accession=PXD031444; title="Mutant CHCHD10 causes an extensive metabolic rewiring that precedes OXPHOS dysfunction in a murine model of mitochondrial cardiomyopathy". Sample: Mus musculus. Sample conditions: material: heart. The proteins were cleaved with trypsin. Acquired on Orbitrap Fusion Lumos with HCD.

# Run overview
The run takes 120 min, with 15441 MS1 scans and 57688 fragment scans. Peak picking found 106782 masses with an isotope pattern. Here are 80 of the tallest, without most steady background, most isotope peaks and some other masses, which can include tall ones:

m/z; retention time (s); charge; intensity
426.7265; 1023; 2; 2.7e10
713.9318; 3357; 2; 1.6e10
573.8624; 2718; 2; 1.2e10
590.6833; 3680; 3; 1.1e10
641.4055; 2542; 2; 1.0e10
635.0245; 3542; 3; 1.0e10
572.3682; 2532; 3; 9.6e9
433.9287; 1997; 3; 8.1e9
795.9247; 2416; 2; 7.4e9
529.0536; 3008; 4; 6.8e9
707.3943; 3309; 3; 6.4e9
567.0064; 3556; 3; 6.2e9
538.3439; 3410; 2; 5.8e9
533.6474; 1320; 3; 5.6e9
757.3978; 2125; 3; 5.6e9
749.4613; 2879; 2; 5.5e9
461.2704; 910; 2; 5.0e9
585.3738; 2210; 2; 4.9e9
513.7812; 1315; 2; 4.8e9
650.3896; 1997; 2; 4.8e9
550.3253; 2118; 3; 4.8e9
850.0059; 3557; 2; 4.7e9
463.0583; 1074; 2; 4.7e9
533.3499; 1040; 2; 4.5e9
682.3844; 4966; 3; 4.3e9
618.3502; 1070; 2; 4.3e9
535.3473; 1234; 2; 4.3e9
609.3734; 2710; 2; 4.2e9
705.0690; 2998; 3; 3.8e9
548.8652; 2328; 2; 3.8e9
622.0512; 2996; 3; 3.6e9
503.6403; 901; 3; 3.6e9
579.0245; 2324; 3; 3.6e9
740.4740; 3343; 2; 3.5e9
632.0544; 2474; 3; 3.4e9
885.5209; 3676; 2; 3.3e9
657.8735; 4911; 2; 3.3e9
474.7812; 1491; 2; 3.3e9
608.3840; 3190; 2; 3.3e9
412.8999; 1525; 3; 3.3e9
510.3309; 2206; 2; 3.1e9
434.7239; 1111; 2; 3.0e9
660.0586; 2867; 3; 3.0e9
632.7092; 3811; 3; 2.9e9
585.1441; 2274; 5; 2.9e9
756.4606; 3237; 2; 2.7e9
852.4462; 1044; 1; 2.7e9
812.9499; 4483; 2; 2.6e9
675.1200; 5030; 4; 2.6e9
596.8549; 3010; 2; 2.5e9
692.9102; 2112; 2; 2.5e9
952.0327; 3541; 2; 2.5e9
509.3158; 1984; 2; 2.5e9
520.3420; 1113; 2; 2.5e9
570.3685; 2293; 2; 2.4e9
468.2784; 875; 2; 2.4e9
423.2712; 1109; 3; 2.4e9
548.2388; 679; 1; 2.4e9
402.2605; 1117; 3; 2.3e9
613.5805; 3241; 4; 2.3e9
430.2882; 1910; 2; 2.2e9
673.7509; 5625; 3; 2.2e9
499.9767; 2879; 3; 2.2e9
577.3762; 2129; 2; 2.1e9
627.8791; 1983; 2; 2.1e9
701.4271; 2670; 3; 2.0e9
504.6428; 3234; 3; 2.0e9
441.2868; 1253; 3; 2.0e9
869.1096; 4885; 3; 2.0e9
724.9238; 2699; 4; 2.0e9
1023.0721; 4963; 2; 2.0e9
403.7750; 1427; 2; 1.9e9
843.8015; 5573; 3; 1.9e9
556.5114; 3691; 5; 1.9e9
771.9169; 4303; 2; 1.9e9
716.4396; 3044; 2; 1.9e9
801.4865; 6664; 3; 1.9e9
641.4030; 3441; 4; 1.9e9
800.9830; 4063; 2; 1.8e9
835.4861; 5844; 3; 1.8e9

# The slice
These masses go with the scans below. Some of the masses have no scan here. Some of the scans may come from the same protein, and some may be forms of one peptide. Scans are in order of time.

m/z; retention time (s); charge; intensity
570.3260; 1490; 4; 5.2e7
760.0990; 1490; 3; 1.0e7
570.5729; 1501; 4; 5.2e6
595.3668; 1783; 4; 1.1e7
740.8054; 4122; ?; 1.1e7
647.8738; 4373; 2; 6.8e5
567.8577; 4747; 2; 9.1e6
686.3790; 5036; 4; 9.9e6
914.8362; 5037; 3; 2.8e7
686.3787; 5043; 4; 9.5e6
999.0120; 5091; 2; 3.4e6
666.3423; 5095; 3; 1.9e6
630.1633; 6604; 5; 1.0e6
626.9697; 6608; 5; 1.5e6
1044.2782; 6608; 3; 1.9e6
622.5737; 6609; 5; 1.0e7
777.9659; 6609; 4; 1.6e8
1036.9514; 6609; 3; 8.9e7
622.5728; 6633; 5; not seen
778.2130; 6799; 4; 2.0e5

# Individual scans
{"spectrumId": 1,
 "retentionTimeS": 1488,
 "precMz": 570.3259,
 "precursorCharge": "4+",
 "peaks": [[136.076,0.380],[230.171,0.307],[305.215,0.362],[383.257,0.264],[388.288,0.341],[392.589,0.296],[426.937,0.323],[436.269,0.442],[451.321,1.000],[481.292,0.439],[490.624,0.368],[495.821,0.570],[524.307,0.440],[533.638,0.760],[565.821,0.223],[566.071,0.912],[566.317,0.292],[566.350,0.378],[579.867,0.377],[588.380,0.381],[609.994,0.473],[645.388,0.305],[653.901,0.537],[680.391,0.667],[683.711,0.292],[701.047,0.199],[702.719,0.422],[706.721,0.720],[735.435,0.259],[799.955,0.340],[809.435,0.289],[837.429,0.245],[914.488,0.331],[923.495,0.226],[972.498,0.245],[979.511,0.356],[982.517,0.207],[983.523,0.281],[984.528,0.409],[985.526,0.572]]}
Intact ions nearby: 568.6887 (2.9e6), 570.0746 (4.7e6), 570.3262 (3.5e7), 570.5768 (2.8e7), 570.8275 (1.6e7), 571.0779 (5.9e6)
Best hit: [+304.2071]-RK[+304.2071]NPAMYENDK[+304.2071] (0.99)
From: Cytochrome b-c1 complex subunit 8 (Uqcrq, Q9CQ69)
Ion assignments:
136.08 → immonium Y
305.22 → tag ion
392.59 → b5 3+
436.27 → b6 3+
451.32 → y1
490.62 → b7 3+
495.82 → b3-NH3 2+
533.64 → b8 3+
565.82 → precursor-H2O 4+
566.07 → precursor-NH3 4+
566.32 → precursor-NH3 4+ isotope
566.35 → y2
579.87 → b5-NH3 2+
588.38 → b5 2+
609.99 → b10 3+
645.39 → b6-NH3 2+
653.90 → b6 2+
680.39 → y3
735.44 → b7 2+
799.96 → b8 2+
809.44 → y4
914.49 → b10 2+
972.50 → y5

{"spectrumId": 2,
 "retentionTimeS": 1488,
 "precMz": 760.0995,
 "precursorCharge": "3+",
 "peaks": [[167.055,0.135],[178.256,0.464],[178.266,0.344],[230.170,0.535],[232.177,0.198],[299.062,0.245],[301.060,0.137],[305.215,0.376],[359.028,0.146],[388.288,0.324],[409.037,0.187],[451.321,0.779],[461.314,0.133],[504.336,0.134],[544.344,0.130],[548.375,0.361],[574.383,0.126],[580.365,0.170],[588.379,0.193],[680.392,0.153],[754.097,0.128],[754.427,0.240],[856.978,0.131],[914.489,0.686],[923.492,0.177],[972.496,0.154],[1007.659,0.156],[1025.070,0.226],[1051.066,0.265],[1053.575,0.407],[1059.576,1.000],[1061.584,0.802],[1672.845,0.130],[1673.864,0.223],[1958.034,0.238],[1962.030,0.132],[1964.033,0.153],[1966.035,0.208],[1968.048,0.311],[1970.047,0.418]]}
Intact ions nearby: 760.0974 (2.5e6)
The same neutral mass as scan 1, at another charge and at about the same time. Shared peaks include scan 1's b5 2+, b10 2+, y1, y3 and y5.
Best hit: [+304.2071]-RK[+304.2071]NPAMYENDK[+304.2071] (0.99)
From: Cytochrome b-c1 complex subunit 8 (Uqcrq, Q9CQ69)
Ion assignments:
305.22 → tag ion
451.32 → y1
461.31 → b1
504.34 → b3 2+
544.34 → b4-NH3 2+
588.38 → b5 2+
680.39 → y3
754.10 → precursor-H2O 3+
754.43 → precursor-NH3 3+
856.98 → b9 2+
914.49 → b10 2+
972.50 → y5
1007.66 → b3

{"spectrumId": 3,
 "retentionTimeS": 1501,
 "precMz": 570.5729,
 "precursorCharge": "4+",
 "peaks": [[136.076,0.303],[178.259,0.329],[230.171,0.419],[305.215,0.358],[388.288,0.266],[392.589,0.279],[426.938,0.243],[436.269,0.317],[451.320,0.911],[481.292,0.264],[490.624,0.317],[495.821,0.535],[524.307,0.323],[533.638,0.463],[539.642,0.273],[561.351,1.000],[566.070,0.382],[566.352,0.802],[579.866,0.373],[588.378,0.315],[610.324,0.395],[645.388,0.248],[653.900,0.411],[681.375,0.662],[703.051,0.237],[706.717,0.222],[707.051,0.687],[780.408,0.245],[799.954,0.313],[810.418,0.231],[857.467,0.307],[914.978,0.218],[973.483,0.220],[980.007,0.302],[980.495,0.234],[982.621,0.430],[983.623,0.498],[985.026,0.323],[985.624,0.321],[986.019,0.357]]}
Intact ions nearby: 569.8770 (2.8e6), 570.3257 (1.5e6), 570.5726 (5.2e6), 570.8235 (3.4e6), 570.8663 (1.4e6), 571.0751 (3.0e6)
Compared with scan 2, this peptide measures about 0.99 Da heavier. The peaks in common include scan 2's b5 2+ and y1. Shifted by that mass, divided by the ion's charge: that scan's b9 2+ to 857.47, b10 2+ to 914.98, y3 to 681.38, y5 to 973.48.
Best hit: [+304.2071]-RK[+304.2071]NPAMYEN[+0.9840]DK[+304.2071] (0.99)
From: Cytochrome b-c1 complex subunit 8 (Uqcrq, Q9CQ69)
Ion assignments:
136.08 → immonium Y
305.22 → tag ion
392.59 → b5 3+
436.27 → b6 3+
451.32 → y1
490.62 → b7 3+
495.82 → b3-NH3 2+
533.64 → b8 3+
566.07 → precursor-H2O 4+
566.35 → y2
579.87 → b5-NH3 2+
588.38 → b5 2+
610.32 → b10 3+
645.39 → b6-NH3 2+
653.90 → b6 2+
681.38 → y3
799.95 → b8 2+
810.42 → y4
857.47 → b9 2+
914.98 → b10 2+
973.48 → y5

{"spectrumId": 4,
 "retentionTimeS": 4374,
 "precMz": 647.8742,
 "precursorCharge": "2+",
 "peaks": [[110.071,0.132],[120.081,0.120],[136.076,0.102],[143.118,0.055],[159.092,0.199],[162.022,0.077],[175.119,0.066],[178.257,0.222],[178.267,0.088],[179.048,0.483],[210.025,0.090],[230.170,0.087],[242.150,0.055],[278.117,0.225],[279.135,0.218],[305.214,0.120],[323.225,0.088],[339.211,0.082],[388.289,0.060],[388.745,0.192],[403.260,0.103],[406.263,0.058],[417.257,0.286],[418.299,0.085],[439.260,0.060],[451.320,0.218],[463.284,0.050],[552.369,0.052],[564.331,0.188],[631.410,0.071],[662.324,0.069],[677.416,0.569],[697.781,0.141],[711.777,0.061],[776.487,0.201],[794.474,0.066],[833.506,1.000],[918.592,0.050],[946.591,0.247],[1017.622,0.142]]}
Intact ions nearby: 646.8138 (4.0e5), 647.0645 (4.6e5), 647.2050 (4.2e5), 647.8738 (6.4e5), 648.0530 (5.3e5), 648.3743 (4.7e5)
Best hit: [+304.2071]-TTGLVGLAVC[+57.0215] (0.99)
From: NADH dehydrogenase [ubiquinone] 1 alpha subcomplex subunit 5 (Ndufa5, Q9CPP6)
Ion assignments:
179.05 → y1
242.15 → internal-GLA
278.12 → y2
305.21 → tag ion
406.26 → b1
564.33 → b3
677.42 → b4
776.49 → b5
833.51 → b6
918.59 → a7
946.59 → b7
1017.62 → b8

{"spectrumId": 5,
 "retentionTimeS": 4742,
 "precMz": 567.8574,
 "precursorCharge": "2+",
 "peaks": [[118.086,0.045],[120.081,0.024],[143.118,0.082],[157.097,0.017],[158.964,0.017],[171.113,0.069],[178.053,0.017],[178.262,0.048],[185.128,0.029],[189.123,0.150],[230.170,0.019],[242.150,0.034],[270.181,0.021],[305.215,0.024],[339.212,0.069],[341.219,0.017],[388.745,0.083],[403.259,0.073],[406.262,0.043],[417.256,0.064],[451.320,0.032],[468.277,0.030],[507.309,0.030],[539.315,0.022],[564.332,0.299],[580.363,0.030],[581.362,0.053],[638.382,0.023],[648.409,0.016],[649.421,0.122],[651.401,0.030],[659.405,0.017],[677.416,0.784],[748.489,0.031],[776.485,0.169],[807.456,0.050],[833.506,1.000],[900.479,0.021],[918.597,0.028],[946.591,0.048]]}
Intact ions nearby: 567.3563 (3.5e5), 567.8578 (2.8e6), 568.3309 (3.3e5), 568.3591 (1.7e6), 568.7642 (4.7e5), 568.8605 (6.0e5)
Against scan 4, this peptide measures about 160.03 Da lighter. Shared peaks include scan 4's b1, b3, b4, b5, b6 and b7. Moved by the same mass: that scan's y2 to 118.09 (y1 here).
Best hit: [+304.2071]-TTGLVGLAV (0.99)
From: NADH dehydrogenase [ubiquinone] 1 alpha subcomplex subunit 5 (Ndufa5, Q9CPP6)
Ion assignments:
118.09 → y1
157.10 → internal-VG
171.11 → y2-H2O
185.13 → internal-LA
189.12 → y2
242.15 → internal-GLA
270.18 → internal-GLV
305.22 → tag ion
341.22 → y4-H2O
406.26 → b1
507.31 → b2
564.33 → b3
649.42 → a4
659.41 → b4-H2O
677.42 → b4
748.49 → a5
776.49 → b5
833.51 → b6
918.60 → a7
946.59 → b7

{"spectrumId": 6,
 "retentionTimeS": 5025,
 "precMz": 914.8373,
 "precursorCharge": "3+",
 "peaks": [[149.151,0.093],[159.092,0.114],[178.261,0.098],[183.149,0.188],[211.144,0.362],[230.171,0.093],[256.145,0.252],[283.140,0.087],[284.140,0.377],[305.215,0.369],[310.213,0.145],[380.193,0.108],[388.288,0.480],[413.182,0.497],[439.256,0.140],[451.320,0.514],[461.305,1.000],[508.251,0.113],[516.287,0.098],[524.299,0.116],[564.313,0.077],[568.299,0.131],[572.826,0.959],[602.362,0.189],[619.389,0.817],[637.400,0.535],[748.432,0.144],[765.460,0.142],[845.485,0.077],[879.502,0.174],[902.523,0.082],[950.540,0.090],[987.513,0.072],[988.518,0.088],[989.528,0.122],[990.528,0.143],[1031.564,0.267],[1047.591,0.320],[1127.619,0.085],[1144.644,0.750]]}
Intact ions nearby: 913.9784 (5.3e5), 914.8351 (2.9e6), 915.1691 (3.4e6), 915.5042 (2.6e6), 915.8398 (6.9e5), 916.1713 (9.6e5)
Best hit: WK[+304.2071]PWEPLVEEPPANQWK[+304.2071] (0.99)
From: NADH dehydrogenase [ubiquinone] 1 alpha subcomplex subunit 5 (Ndufa5, Q9CPP6)
Ion assignments:
159.09 → immonium W
183.15 → internal-PL-CO
211.14 → internal-PL
256.15 → internal-PW-CO
283.14 → internal-PAN
284.14 → internal-PW
305.22 → tag ion
310.21 → internal-PLV
380.19 → internal-PPAN
413.18 → internal-PWE
439.26 → internal-EPLV
451.32 → y1
508.25 → internal-PPANQ
516.29 → b5 2+
524.30 → y6 2+
564.31 → y7-NH3 2+
568.30 → internal-PLVEE
572.83 → y7 2+
602.36 → b2-NH3
619.39 → b2
637.40 → y2
748.43 → y3-NH3
765.46 → y3
845.49 → internal-K[+304.2071]PWE
879.50 → y4
902.52 → b4
950.54 → y5
989.53 → b14 2+
1031.56 → b5
1047.59 → y6
1127.62 → y7-NH3
1144.64 → y7

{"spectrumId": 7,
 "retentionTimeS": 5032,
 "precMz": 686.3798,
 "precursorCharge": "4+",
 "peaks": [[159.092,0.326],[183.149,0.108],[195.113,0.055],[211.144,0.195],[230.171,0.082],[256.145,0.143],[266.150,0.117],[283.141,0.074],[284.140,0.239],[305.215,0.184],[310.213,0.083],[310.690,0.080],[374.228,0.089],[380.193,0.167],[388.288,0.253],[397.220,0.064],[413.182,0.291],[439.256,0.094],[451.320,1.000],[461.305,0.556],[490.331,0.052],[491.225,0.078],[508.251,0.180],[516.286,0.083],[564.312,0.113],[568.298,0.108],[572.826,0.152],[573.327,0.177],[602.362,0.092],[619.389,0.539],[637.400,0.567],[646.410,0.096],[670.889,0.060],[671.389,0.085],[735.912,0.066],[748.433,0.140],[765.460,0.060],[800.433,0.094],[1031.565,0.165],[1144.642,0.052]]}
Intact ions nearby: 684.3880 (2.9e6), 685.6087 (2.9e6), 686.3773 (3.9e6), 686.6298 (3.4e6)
Same neutral mass as scan 6, in a different charge state and at about the same time. Recurring here: that scan's b2, b5, b5 2+, y1, y2, y3, y7 and y7 2+.
Best hit: WK[+304.2071]PWEPLVEEPPANQWK[+304.2071] (0.90)
From: NADH dehydrogenase [ubiquinone] 1 alpha subcomplex subunit 5 (Ndufa5, Q9CPP6)
Ion assignments:
159.09 → immonium W
183.15 → internal-PL-CO
195.11 → internal-PP
211.14 → internal-PL
256.15 → internal-PW-CO
266.15 → internal-PPA
283.14 → internal-PAN
284.14 → internal-PW
305.22 → tag ion
310.21 → internal-PLV
310.69 → y2-NH3 2+
380.19 → internal-PPAN
413.18 → internal-PWE
439.26 → internal-EPLV
451.32 → y1
508.25 → internal-PPANQ
516.29 → b5 2+
564.31 → y7-NH3 2+
568.30 → internal-PLVEE
572.83 → y7 2+
573.33 → y7 2+ isotope
602.36 → b2-NH3
619.39 → b2
637.40 → y2
670.89 → b8 2+
671.39 → b8 2+ isotope
748.43 → y3-NH3
765.46 → y3
1031.57 → b5
1144.64 → y7

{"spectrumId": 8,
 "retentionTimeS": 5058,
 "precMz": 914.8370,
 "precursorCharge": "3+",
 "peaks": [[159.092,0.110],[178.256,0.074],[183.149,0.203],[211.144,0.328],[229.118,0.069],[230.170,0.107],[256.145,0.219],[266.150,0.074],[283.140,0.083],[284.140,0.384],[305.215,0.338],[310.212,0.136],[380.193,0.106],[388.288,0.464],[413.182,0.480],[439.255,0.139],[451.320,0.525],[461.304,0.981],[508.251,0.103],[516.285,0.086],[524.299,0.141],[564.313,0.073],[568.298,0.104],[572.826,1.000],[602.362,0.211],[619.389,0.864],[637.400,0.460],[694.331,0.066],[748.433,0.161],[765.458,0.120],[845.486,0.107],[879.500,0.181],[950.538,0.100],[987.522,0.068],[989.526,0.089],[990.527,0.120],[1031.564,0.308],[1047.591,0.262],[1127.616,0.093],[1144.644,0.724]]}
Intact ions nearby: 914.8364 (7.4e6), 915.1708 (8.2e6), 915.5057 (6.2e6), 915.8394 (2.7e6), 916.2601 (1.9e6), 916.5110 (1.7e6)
The same precursor as scan 6. Shared peaks include scan 6's y2, y3, y4, y5, y6, y6 2+, y7 and y7 2+.
Best hit: WK[+304.2071]PWEPLVEEPPANQWK[+304.2071] (0.99)
From: NADH dehydrogenase [ubiquinone] 1 alpha subcomplex subunit 5 (Ndufa5, Q9CPP6)
Ion assignments:
159.09 → immonium W
183.15 → internal-PL-CO
211.14 → internal-PL
229.12 → internal-VE
256.15 → internal-PW-CO
266.15 → internal-PPA
283.14 → internal-PAN
284.14 → internal-PW
305.22 → tag ion
310.21 → internal-PLV
380.19 → internal-PPAN
413.18 → internal-PWE
439.26 → internal-EPLV
451.32 → y1
508.25 → internal-PPANQ
516.29 → b5 2+
524.30 → y6 2+
564.31 → y7-NH3 2+
568.30 → internal-PLVEE
572.83 → y7 2+
602.36 → b2-NH3
619.39 → b2
637.40 → y2
694.33 → internal-PPANQW
748.43 → y3-NH3
765.46 → y3
845.49 → internal-K[+304.2071]PWE
879.50 → y4
950.54 → y5
989.53 → b14 2+
1031.56 → b5
1047.59 → y6
1127.62 → y7-NH3
1144.64 → y7

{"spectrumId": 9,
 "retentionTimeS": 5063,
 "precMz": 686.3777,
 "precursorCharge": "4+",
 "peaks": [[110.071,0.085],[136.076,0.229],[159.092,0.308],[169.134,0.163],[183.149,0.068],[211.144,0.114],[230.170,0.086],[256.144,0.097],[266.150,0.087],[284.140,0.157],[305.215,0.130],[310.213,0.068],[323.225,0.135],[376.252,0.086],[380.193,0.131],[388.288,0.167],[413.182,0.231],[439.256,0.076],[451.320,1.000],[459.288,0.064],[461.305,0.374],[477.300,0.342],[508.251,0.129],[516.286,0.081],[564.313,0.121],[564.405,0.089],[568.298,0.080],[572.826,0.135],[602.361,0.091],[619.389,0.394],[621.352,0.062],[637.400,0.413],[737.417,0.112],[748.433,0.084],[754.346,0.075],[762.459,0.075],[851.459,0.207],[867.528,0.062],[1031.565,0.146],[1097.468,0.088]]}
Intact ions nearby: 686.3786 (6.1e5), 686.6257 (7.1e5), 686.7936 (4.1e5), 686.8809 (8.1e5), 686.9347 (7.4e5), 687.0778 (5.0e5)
Same neutral mass as scan 8, in a different charge state and at about the same time. The peaks in common include scan 8's b2, b5, b5 2+, y1, y2 and y7 2+.
Best hit: WK[+304.2071]PWEPLVEEPPANQWK[+304.2071] (0.90)
From: NADH dehydrogenase [ubiquinone] 1 alpha subcomplex subunit 5 (Ndufa5, Q9CPP6)
Ion assignments:
159.09 → immonium W
183.15 → internal-PL-CO
211.14 → internal-PL
256.14 → internal-PW-CO
266.15 → internal-PPA
284.14 → internal-PW
305.22 → tag ion
310.21 → internal-PLV
380.19 → internal-PPAN
413.18 → internal-PWE
439.26 → internal-EPLV
451.32 → y1
508.25 → internal-PPANQ
516.29 → b5 2+
564.31 → y7-NH3 2+
568.30 → internal-PLVEE
572.83 → y7 2+
602.36 → b2-NH3
619.39 → b2
621.35 → b7 2+
637.40 → y2
748.43 → y3-NH3
1031.57 → b5

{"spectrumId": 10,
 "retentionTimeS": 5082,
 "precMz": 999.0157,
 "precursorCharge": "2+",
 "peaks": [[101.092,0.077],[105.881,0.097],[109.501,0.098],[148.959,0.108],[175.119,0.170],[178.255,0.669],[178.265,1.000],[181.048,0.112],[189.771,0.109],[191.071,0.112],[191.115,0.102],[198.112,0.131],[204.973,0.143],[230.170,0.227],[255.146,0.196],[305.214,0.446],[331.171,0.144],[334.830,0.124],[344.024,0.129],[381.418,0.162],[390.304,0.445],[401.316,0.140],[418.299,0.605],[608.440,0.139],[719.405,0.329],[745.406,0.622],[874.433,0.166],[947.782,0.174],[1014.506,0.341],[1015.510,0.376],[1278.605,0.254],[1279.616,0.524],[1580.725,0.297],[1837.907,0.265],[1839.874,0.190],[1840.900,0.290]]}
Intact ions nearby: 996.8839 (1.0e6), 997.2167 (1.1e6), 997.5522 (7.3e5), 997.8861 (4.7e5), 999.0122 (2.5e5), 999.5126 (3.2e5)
Best hit: [+304.2071]-IWDYTPGDC[+57.0215]SILPR (0.90)
From: Sorbin and SH3 domain containing 1 (Sorbs1, A0A5F8MPJ2)
Ion assignments:
175.12 → y1
255.15 → y2-NH3
305.21 → tag ion
390.30 → a1
418.30 → b1
719.41 → b3
745.41 → y6
1014.51 → y9
1015.51 → y9 isotope
1278.61 → y11

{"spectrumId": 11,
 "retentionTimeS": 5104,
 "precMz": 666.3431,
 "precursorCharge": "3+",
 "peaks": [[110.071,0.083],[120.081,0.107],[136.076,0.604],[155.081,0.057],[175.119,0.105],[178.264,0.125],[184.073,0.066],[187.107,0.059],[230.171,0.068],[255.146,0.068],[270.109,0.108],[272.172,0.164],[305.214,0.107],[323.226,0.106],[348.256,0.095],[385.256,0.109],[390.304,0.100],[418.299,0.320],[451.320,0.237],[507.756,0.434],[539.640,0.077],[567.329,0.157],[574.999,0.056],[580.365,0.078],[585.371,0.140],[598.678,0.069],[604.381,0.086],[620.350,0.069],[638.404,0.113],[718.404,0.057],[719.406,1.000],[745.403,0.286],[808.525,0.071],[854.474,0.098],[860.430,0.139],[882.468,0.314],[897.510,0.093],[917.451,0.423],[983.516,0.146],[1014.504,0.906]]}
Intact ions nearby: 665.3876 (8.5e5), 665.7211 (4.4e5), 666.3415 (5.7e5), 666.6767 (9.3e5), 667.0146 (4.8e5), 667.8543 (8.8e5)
Same neutral mass as scan 10, in a different charge state and at about the same time. Shared peaks include that scan's b1, b3, y1, y6 and y9.
Best hit: [+304.2071]-IWDYTPGDC[+57.0215]SILPR (0.99)
From: Sorbin and SH3 domain containing 1 (Sorbs1, A0A5F8MPJ2)
Ion assignments:
136.08 → immonium Y
155.08 → internal-PG
175.12 → y1
255.15 → y2-NH3
270.11 → internal-PGD
272.17 → y2
305.21 → tag ion
385.26 → y3
390.30 → a1
418.30 → b1
507.76 → y9 2+
585.37 → y5
604.38 → b2
719.41 → b3
745.40 → y6
854.47 → a4
860.43 → y7
882.47 → b4
917.45 → y8
983.52 → b5
1014.50 → y9

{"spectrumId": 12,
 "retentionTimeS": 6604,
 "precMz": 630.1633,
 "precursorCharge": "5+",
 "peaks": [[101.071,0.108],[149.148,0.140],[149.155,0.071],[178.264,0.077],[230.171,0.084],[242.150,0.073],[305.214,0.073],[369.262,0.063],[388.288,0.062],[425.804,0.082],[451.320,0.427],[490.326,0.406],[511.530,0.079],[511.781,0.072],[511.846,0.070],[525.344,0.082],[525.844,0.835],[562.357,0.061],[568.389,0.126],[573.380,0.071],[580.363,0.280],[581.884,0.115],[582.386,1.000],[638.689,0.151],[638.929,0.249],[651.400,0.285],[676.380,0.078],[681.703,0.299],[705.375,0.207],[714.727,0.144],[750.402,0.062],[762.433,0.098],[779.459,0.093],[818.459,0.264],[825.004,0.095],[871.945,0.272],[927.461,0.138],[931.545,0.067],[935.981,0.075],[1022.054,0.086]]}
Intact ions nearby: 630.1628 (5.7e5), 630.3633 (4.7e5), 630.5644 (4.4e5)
Best hit: [+304.2071]-K[+304.2071]LEALLQGGEVEEVILQAEK[+304.2071] + a calcium ion in place of two protons (+37.947 Da) (site open) (0.90)
From: NADH dehydrogenase [ubiquinone] 1 alpha subcomplex subunit 5 (Ndufa5, Q9CPP6)
Ion assignments:
101.07 → immonium Q
242.15 → internal-LQ
305.21 → tag ion
369.26 → b1 2+
425.80 → b2 2+
451.32 → y1
490.33 → b3 2+
525.84 → b4 2+
562.36 → y2-H2O
573.38 → b5-H2O 2+
580.36 → y2
582.39 → b5 2+
638.93 → b6 2+
651.40 → y3
750.40 → y10 2+
762.43 → y4-NH3
779.46 → y4
871.95 → y13 2+
927.46 → y14-NH3 2+
935.98 → y14 2+
1022.05 → b13 2+

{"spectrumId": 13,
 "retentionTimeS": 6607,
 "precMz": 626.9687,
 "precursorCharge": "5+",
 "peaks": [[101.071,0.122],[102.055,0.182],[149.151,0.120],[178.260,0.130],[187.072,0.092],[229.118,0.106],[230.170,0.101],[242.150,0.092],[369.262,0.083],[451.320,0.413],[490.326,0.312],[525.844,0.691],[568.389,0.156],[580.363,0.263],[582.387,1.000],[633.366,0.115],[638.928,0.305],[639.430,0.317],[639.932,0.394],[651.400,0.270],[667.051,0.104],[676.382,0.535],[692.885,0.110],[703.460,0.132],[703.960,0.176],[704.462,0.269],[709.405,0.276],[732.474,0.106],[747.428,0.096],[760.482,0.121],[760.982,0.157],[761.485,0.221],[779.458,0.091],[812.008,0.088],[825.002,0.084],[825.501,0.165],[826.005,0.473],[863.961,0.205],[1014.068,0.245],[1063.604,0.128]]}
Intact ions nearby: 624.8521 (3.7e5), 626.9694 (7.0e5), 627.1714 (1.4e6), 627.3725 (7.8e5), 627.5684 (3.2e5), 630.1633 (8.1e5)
Against scan 12, the neutral mass is about 15.97 Da lighter. The peaks in common include scan 12's b3 2+, b4 2+, b5 2+, b6 2+, y1, y2, y3 and y4. Moved by the same mass, divided by the ion's charge: that scan's b13 2+ to 1014.07, y13 2+ to 863.96.
Best hit: [+304.2071]-K[+304.2071]LEALLQGGEVEEVILQAEK[+304.2071] + a sodium ion in place of a proton (+21.982 Da) (site open) (0.90)
From: NADH dehydrogenase [ubiquinone] 1 alpha subcomplex subunit 5 (Ndufa5, Q9CPP6)
Ion assignments:
101.07 → immonium Q
102.06 → immonium E
187.07 → internal-GE
229.12 → internal-EV
242.15 → internal-LQ
369.26 → b1 2+
451.32 → y1
490.33 → b3 2+
525.84 → b4 2+
580.36 → y2
582.39 → b5 2+
638.93 → b6 2+
639.43 → b6 2+ isotope
639.93 → b6 2+ 2nd isotope
651.40 → y3
692.89 → y9 2+
779.46 → y4
863.96 → y13 2+
1014.07 → b13 2+
1063.60 → b14 2+

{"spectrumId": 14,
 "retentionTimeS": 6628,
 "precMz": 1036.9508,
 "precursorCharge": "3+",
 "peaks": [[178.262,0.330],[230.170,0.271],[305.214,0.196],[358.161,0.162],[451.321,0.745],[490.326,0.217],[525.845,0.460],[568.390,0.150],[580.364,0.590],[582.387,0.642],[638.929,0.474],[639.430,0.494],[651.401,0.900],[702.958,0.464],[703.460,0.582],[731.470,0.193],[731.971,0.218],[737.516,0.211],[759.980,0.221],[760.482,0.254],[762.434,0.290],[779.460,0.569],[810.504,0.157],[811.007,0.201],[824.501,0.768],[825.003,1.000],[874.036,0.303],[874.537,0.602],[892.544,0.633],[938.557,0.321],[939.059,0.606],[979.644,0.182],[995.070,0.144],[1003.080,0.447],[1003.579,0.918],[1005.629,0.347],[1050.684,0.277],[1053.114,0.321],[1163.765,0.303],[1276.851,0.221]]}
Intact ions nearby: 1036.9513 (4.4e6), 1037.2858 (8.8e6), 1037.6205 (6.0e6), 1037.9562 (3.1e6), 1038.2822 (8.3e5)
Relative to scan 13, the neutral mass is about 21.98 Da lighter. Shared peaks include scan 13's b3 2+, b4 2+, b5 2+, b6 2+, y1, y2, y3 and y4. Moved by the same mass, divided by the ion's charge: scan 13's b13 2+ to 1003.08.
Best hit: [+304.2071]-K[+304.2071]LEALLQGGEVEEVILQAEK[+304.2071] (0.99)
From: NADH dehydrogenase [ubiquinone] 1 alpha subcomplex subunit 5 (Ndufa5, Q9CPP6)
Ion assignments:
305.21 → tag ion
358.16 → internal-EVE
451.32 → y1
490.33 → b3 2+
525.85 → b4 2+
580.36 → y2
582.39 → b5 2+
638.93 → b6 2+
639.43 → b6 2+ isotope
651.40 → y3
702.96 → b7 2+
703.46 → b7 2+ isotope
731.47 → b8 2+
731.97 → b8 2+ isotope
737.52 → b1
759.98 → b9 2+
760.48 → b9 2+ isotope
762.43 → y4-NH3
779.46 → y4
824.50 → b10 2+
825.00 → b10 2+ isotope
874.04 → b11 2+
874.54 → y5-H2O
892.54 → y5
938.56 → b12 2+
939.06 → b12 2+ isotope
979.64 → b3
1003.08 → b13 2+
1003.58 → b13 2+ isotope
1005.63 → y6
1050.68 → b4
1163.77 → b5
1276.85 → b6

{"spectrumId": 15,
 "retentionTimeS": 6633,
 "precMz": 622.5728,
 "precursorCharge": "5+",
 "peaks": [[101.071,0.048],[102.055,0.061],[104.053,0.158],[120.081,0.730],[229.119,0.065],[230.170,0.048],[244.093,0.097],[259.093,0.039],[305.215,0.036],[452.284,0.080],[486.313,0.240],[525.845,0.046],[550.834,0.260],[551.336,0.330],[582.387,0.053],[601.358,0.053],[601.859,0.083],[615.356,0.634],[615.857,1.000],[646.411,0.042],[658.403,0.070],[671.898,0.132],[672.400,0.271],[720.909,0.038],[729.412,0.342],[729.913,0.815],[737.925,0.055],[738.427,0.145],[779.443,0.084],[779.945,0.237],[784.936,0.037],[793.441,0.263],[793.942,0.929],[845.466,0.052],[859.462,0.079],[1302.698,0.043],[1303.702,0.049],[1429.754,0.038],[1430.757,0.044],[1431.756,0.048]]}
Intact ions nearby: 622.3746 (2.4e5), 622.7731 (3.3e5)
The same neutral mass as scan 14, in a different charge state and at about the same time. Shared peaks include that scan's b4 2+, b5 2+ and y4.
Best hit: [+304.2071]-K[+304.2071]LEALLQGGEVEEVILQAEK[+304.2071] (0.60); alternatively [+304.2071]-ILVGTNLVRLSQLEGVNVERYK[+304.2071] (0.10)
The fragments do not clearly separate these candidates.
From: NADH dehydrogenase [ubiquinone] 1 alpha subcomplex subunit 5 (Ndufa5, Q9CPP6), if the peptide is right
Ion assignments for the first candidate:
101.07 → immonium Q
102.06 → immonium E
305.22 → tag ion
525.85 → b4 2+
582.39 → b5 2+
779.44 → y4

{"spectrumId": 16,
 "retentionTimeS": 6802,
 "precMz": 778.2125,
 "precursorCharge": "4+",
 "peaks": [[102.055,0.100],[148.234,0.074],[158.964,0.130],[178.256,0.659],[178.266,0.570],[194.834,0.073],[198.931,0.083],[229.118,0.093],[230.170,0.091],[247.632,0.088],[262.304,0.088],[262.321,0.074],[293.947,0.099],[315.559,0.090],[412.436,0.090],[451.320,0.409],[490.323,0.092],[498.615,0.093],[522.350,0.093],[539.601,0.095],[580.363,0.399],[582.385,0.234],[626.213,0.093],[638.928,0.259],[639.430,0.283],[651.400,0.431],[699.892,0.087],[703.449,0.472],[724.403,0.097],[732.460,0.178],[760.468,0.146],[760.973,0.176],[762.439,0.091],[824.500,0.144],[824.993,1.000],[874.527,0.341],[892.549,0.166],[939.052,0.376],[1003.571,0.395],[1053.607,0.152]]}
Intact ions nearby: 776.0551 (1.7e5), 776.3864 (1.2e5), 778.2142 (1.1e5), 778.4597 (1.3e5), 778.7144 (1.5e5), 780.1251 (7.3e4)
Relative to scan 14, the neutral mass is about 0.99 Da heavier. Shared peaks include scan 14's b3 2+, b5 2+, b6 2+, y1, y2, y3 and y5. Shifted by that mass, divided by the ion's charge: scan 14's b7 2+ to 703.45, b9 2+ to 760.47, b10 2+ to 824.99, b11 2+ to 874.53, b12 2+ to 939.05.
Best hit: [+304.2071]-K[+304.2071]LEALLQ[+0.9840]GGEVEEVILQAEK[+304.2071] (0.98)
From: NADH dehydrogenase [ubiquinone] 1 alpha subcomplex subunit 5 (Ndufa5, Q9CPP6)
Ion assignments:
102.06 → immonium E
229.12 → internal-EV
451.32 → y1
490.32 → b3 2+
580.36 → y2
582.39 → b5 2+
638.93 → b6 2+
639.43 → b6 2+ isotope
651.40 → y3
703.45 → b7 2+
760.47 → b9 2+
760.97 → b9 2+ isotope
762.44 → y4-NH3
824.99 → b10 2+
874.53 → b11 2+
892.55 → y5
939.05 → b12 2+
1003.57 → b13 2+

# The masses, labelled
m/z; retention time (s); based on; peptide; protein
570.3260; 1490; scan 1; [+304.2071]-RK[+304.2071]NPAMYENDK[+304.2071]; Uqcrq
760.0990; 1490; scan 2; [+304.2071]-RK[+304.2071]NPAMYENDK[+304.2071]; Uqcrq
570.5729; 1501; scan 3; [+304.2071]-RK[+304.2071]NPAMYEN[+0.9840]DK[+304.2071]; Uqcrq
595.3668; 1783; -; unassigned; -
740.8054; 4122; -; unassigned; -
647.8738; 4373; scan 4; [+304.2071]-TTGLVGLAVC[+57.0215]; Ndufa5
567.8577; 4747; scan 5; [+304.2071]-TTGLVGLAV; Ndufa5
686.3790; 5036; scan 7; WK[+304.2071]PWEPLVEEPPANQWK[+304.2071]; Ndufa5
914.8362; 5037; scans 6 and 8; WK[+304.2071]PWEPLVEEPPANQWK[+304.2071]; Ndufa5
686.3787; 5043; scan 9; WK[+304.2071]PWEPLVEEPPANQWK[+304.2071]; Ndufa5
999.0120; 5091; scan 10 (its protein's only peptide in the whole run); [+304.2071]-IWDYTPGDC[+57.0215]SILPR; Sorbs1 (rests on one peptide)
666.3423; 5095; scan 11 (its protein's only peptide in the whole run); [+304.2071]-IWDYTPGDC[+57.0215]SILPR; Sorbs1 (rests on one peptide)
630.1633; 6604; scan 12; [+304.2071]-K[+304.2071]LEALLQGGEVEEVILQAEK[+304.2071] plus a calcium ion in place of two protons (+37.947 Da), site not determined; Ndufa5
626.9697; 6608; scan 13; [+304.2071]-K[+304.2071]LEALLQGGEVEEVILQAEK[+304.2071] with a sodium ion in place of a proton (+21.982 Da) (unlocalised); Ndufa5
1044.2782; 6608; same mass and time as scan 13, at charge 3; [+304.2071]-K[+304.2071]LEALLQGGEVEEVILQAEK[+304.2071] and a sodium ion in place of a proton (+21.982 Da), position not fixed by the fragments; Ndufa5
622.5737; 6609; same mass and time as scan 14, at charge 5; [+304.2071]-K[+304.2071]LEALLQGGEVEEVILQAEK[+304.2071]; Ndufa5
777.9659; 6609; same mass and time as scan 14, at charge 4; [+304.2071]-K[+304.2071]LEALLQGGEVEEVILQAEK[+304.2071]; Ndufa5
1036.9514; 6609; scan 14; [+304.2071]-K[+304.2071]LEALLQGGEVEEVILQAEK[+304.2071]; Ndufa5
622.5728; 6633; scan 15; [+304.2071]-K[+304.2071]LEALLQGGEVEEVILQAEK[+304.2071] (uncertain); Ndufa5, if the peptide is right
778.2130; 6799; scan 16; [+304.2071]-K[+304.2071]LEALLQ[+0.9840]GGEVEEVILQAEK[+304.2071]; Ndufa5

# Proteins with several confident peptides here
- Scans 4, 5, 6, 7, 8, 9, 12, 13, 14 and 16: 4 peptides of NADH dehydrogenase [ubiquinone] 1 alpha subcomplex subunit 5 (Ndufa5, Q9CPP6). These scans cover residues 8-17, 67-86 and 97-113 of its 116 residues. Scan 15 may belong here too.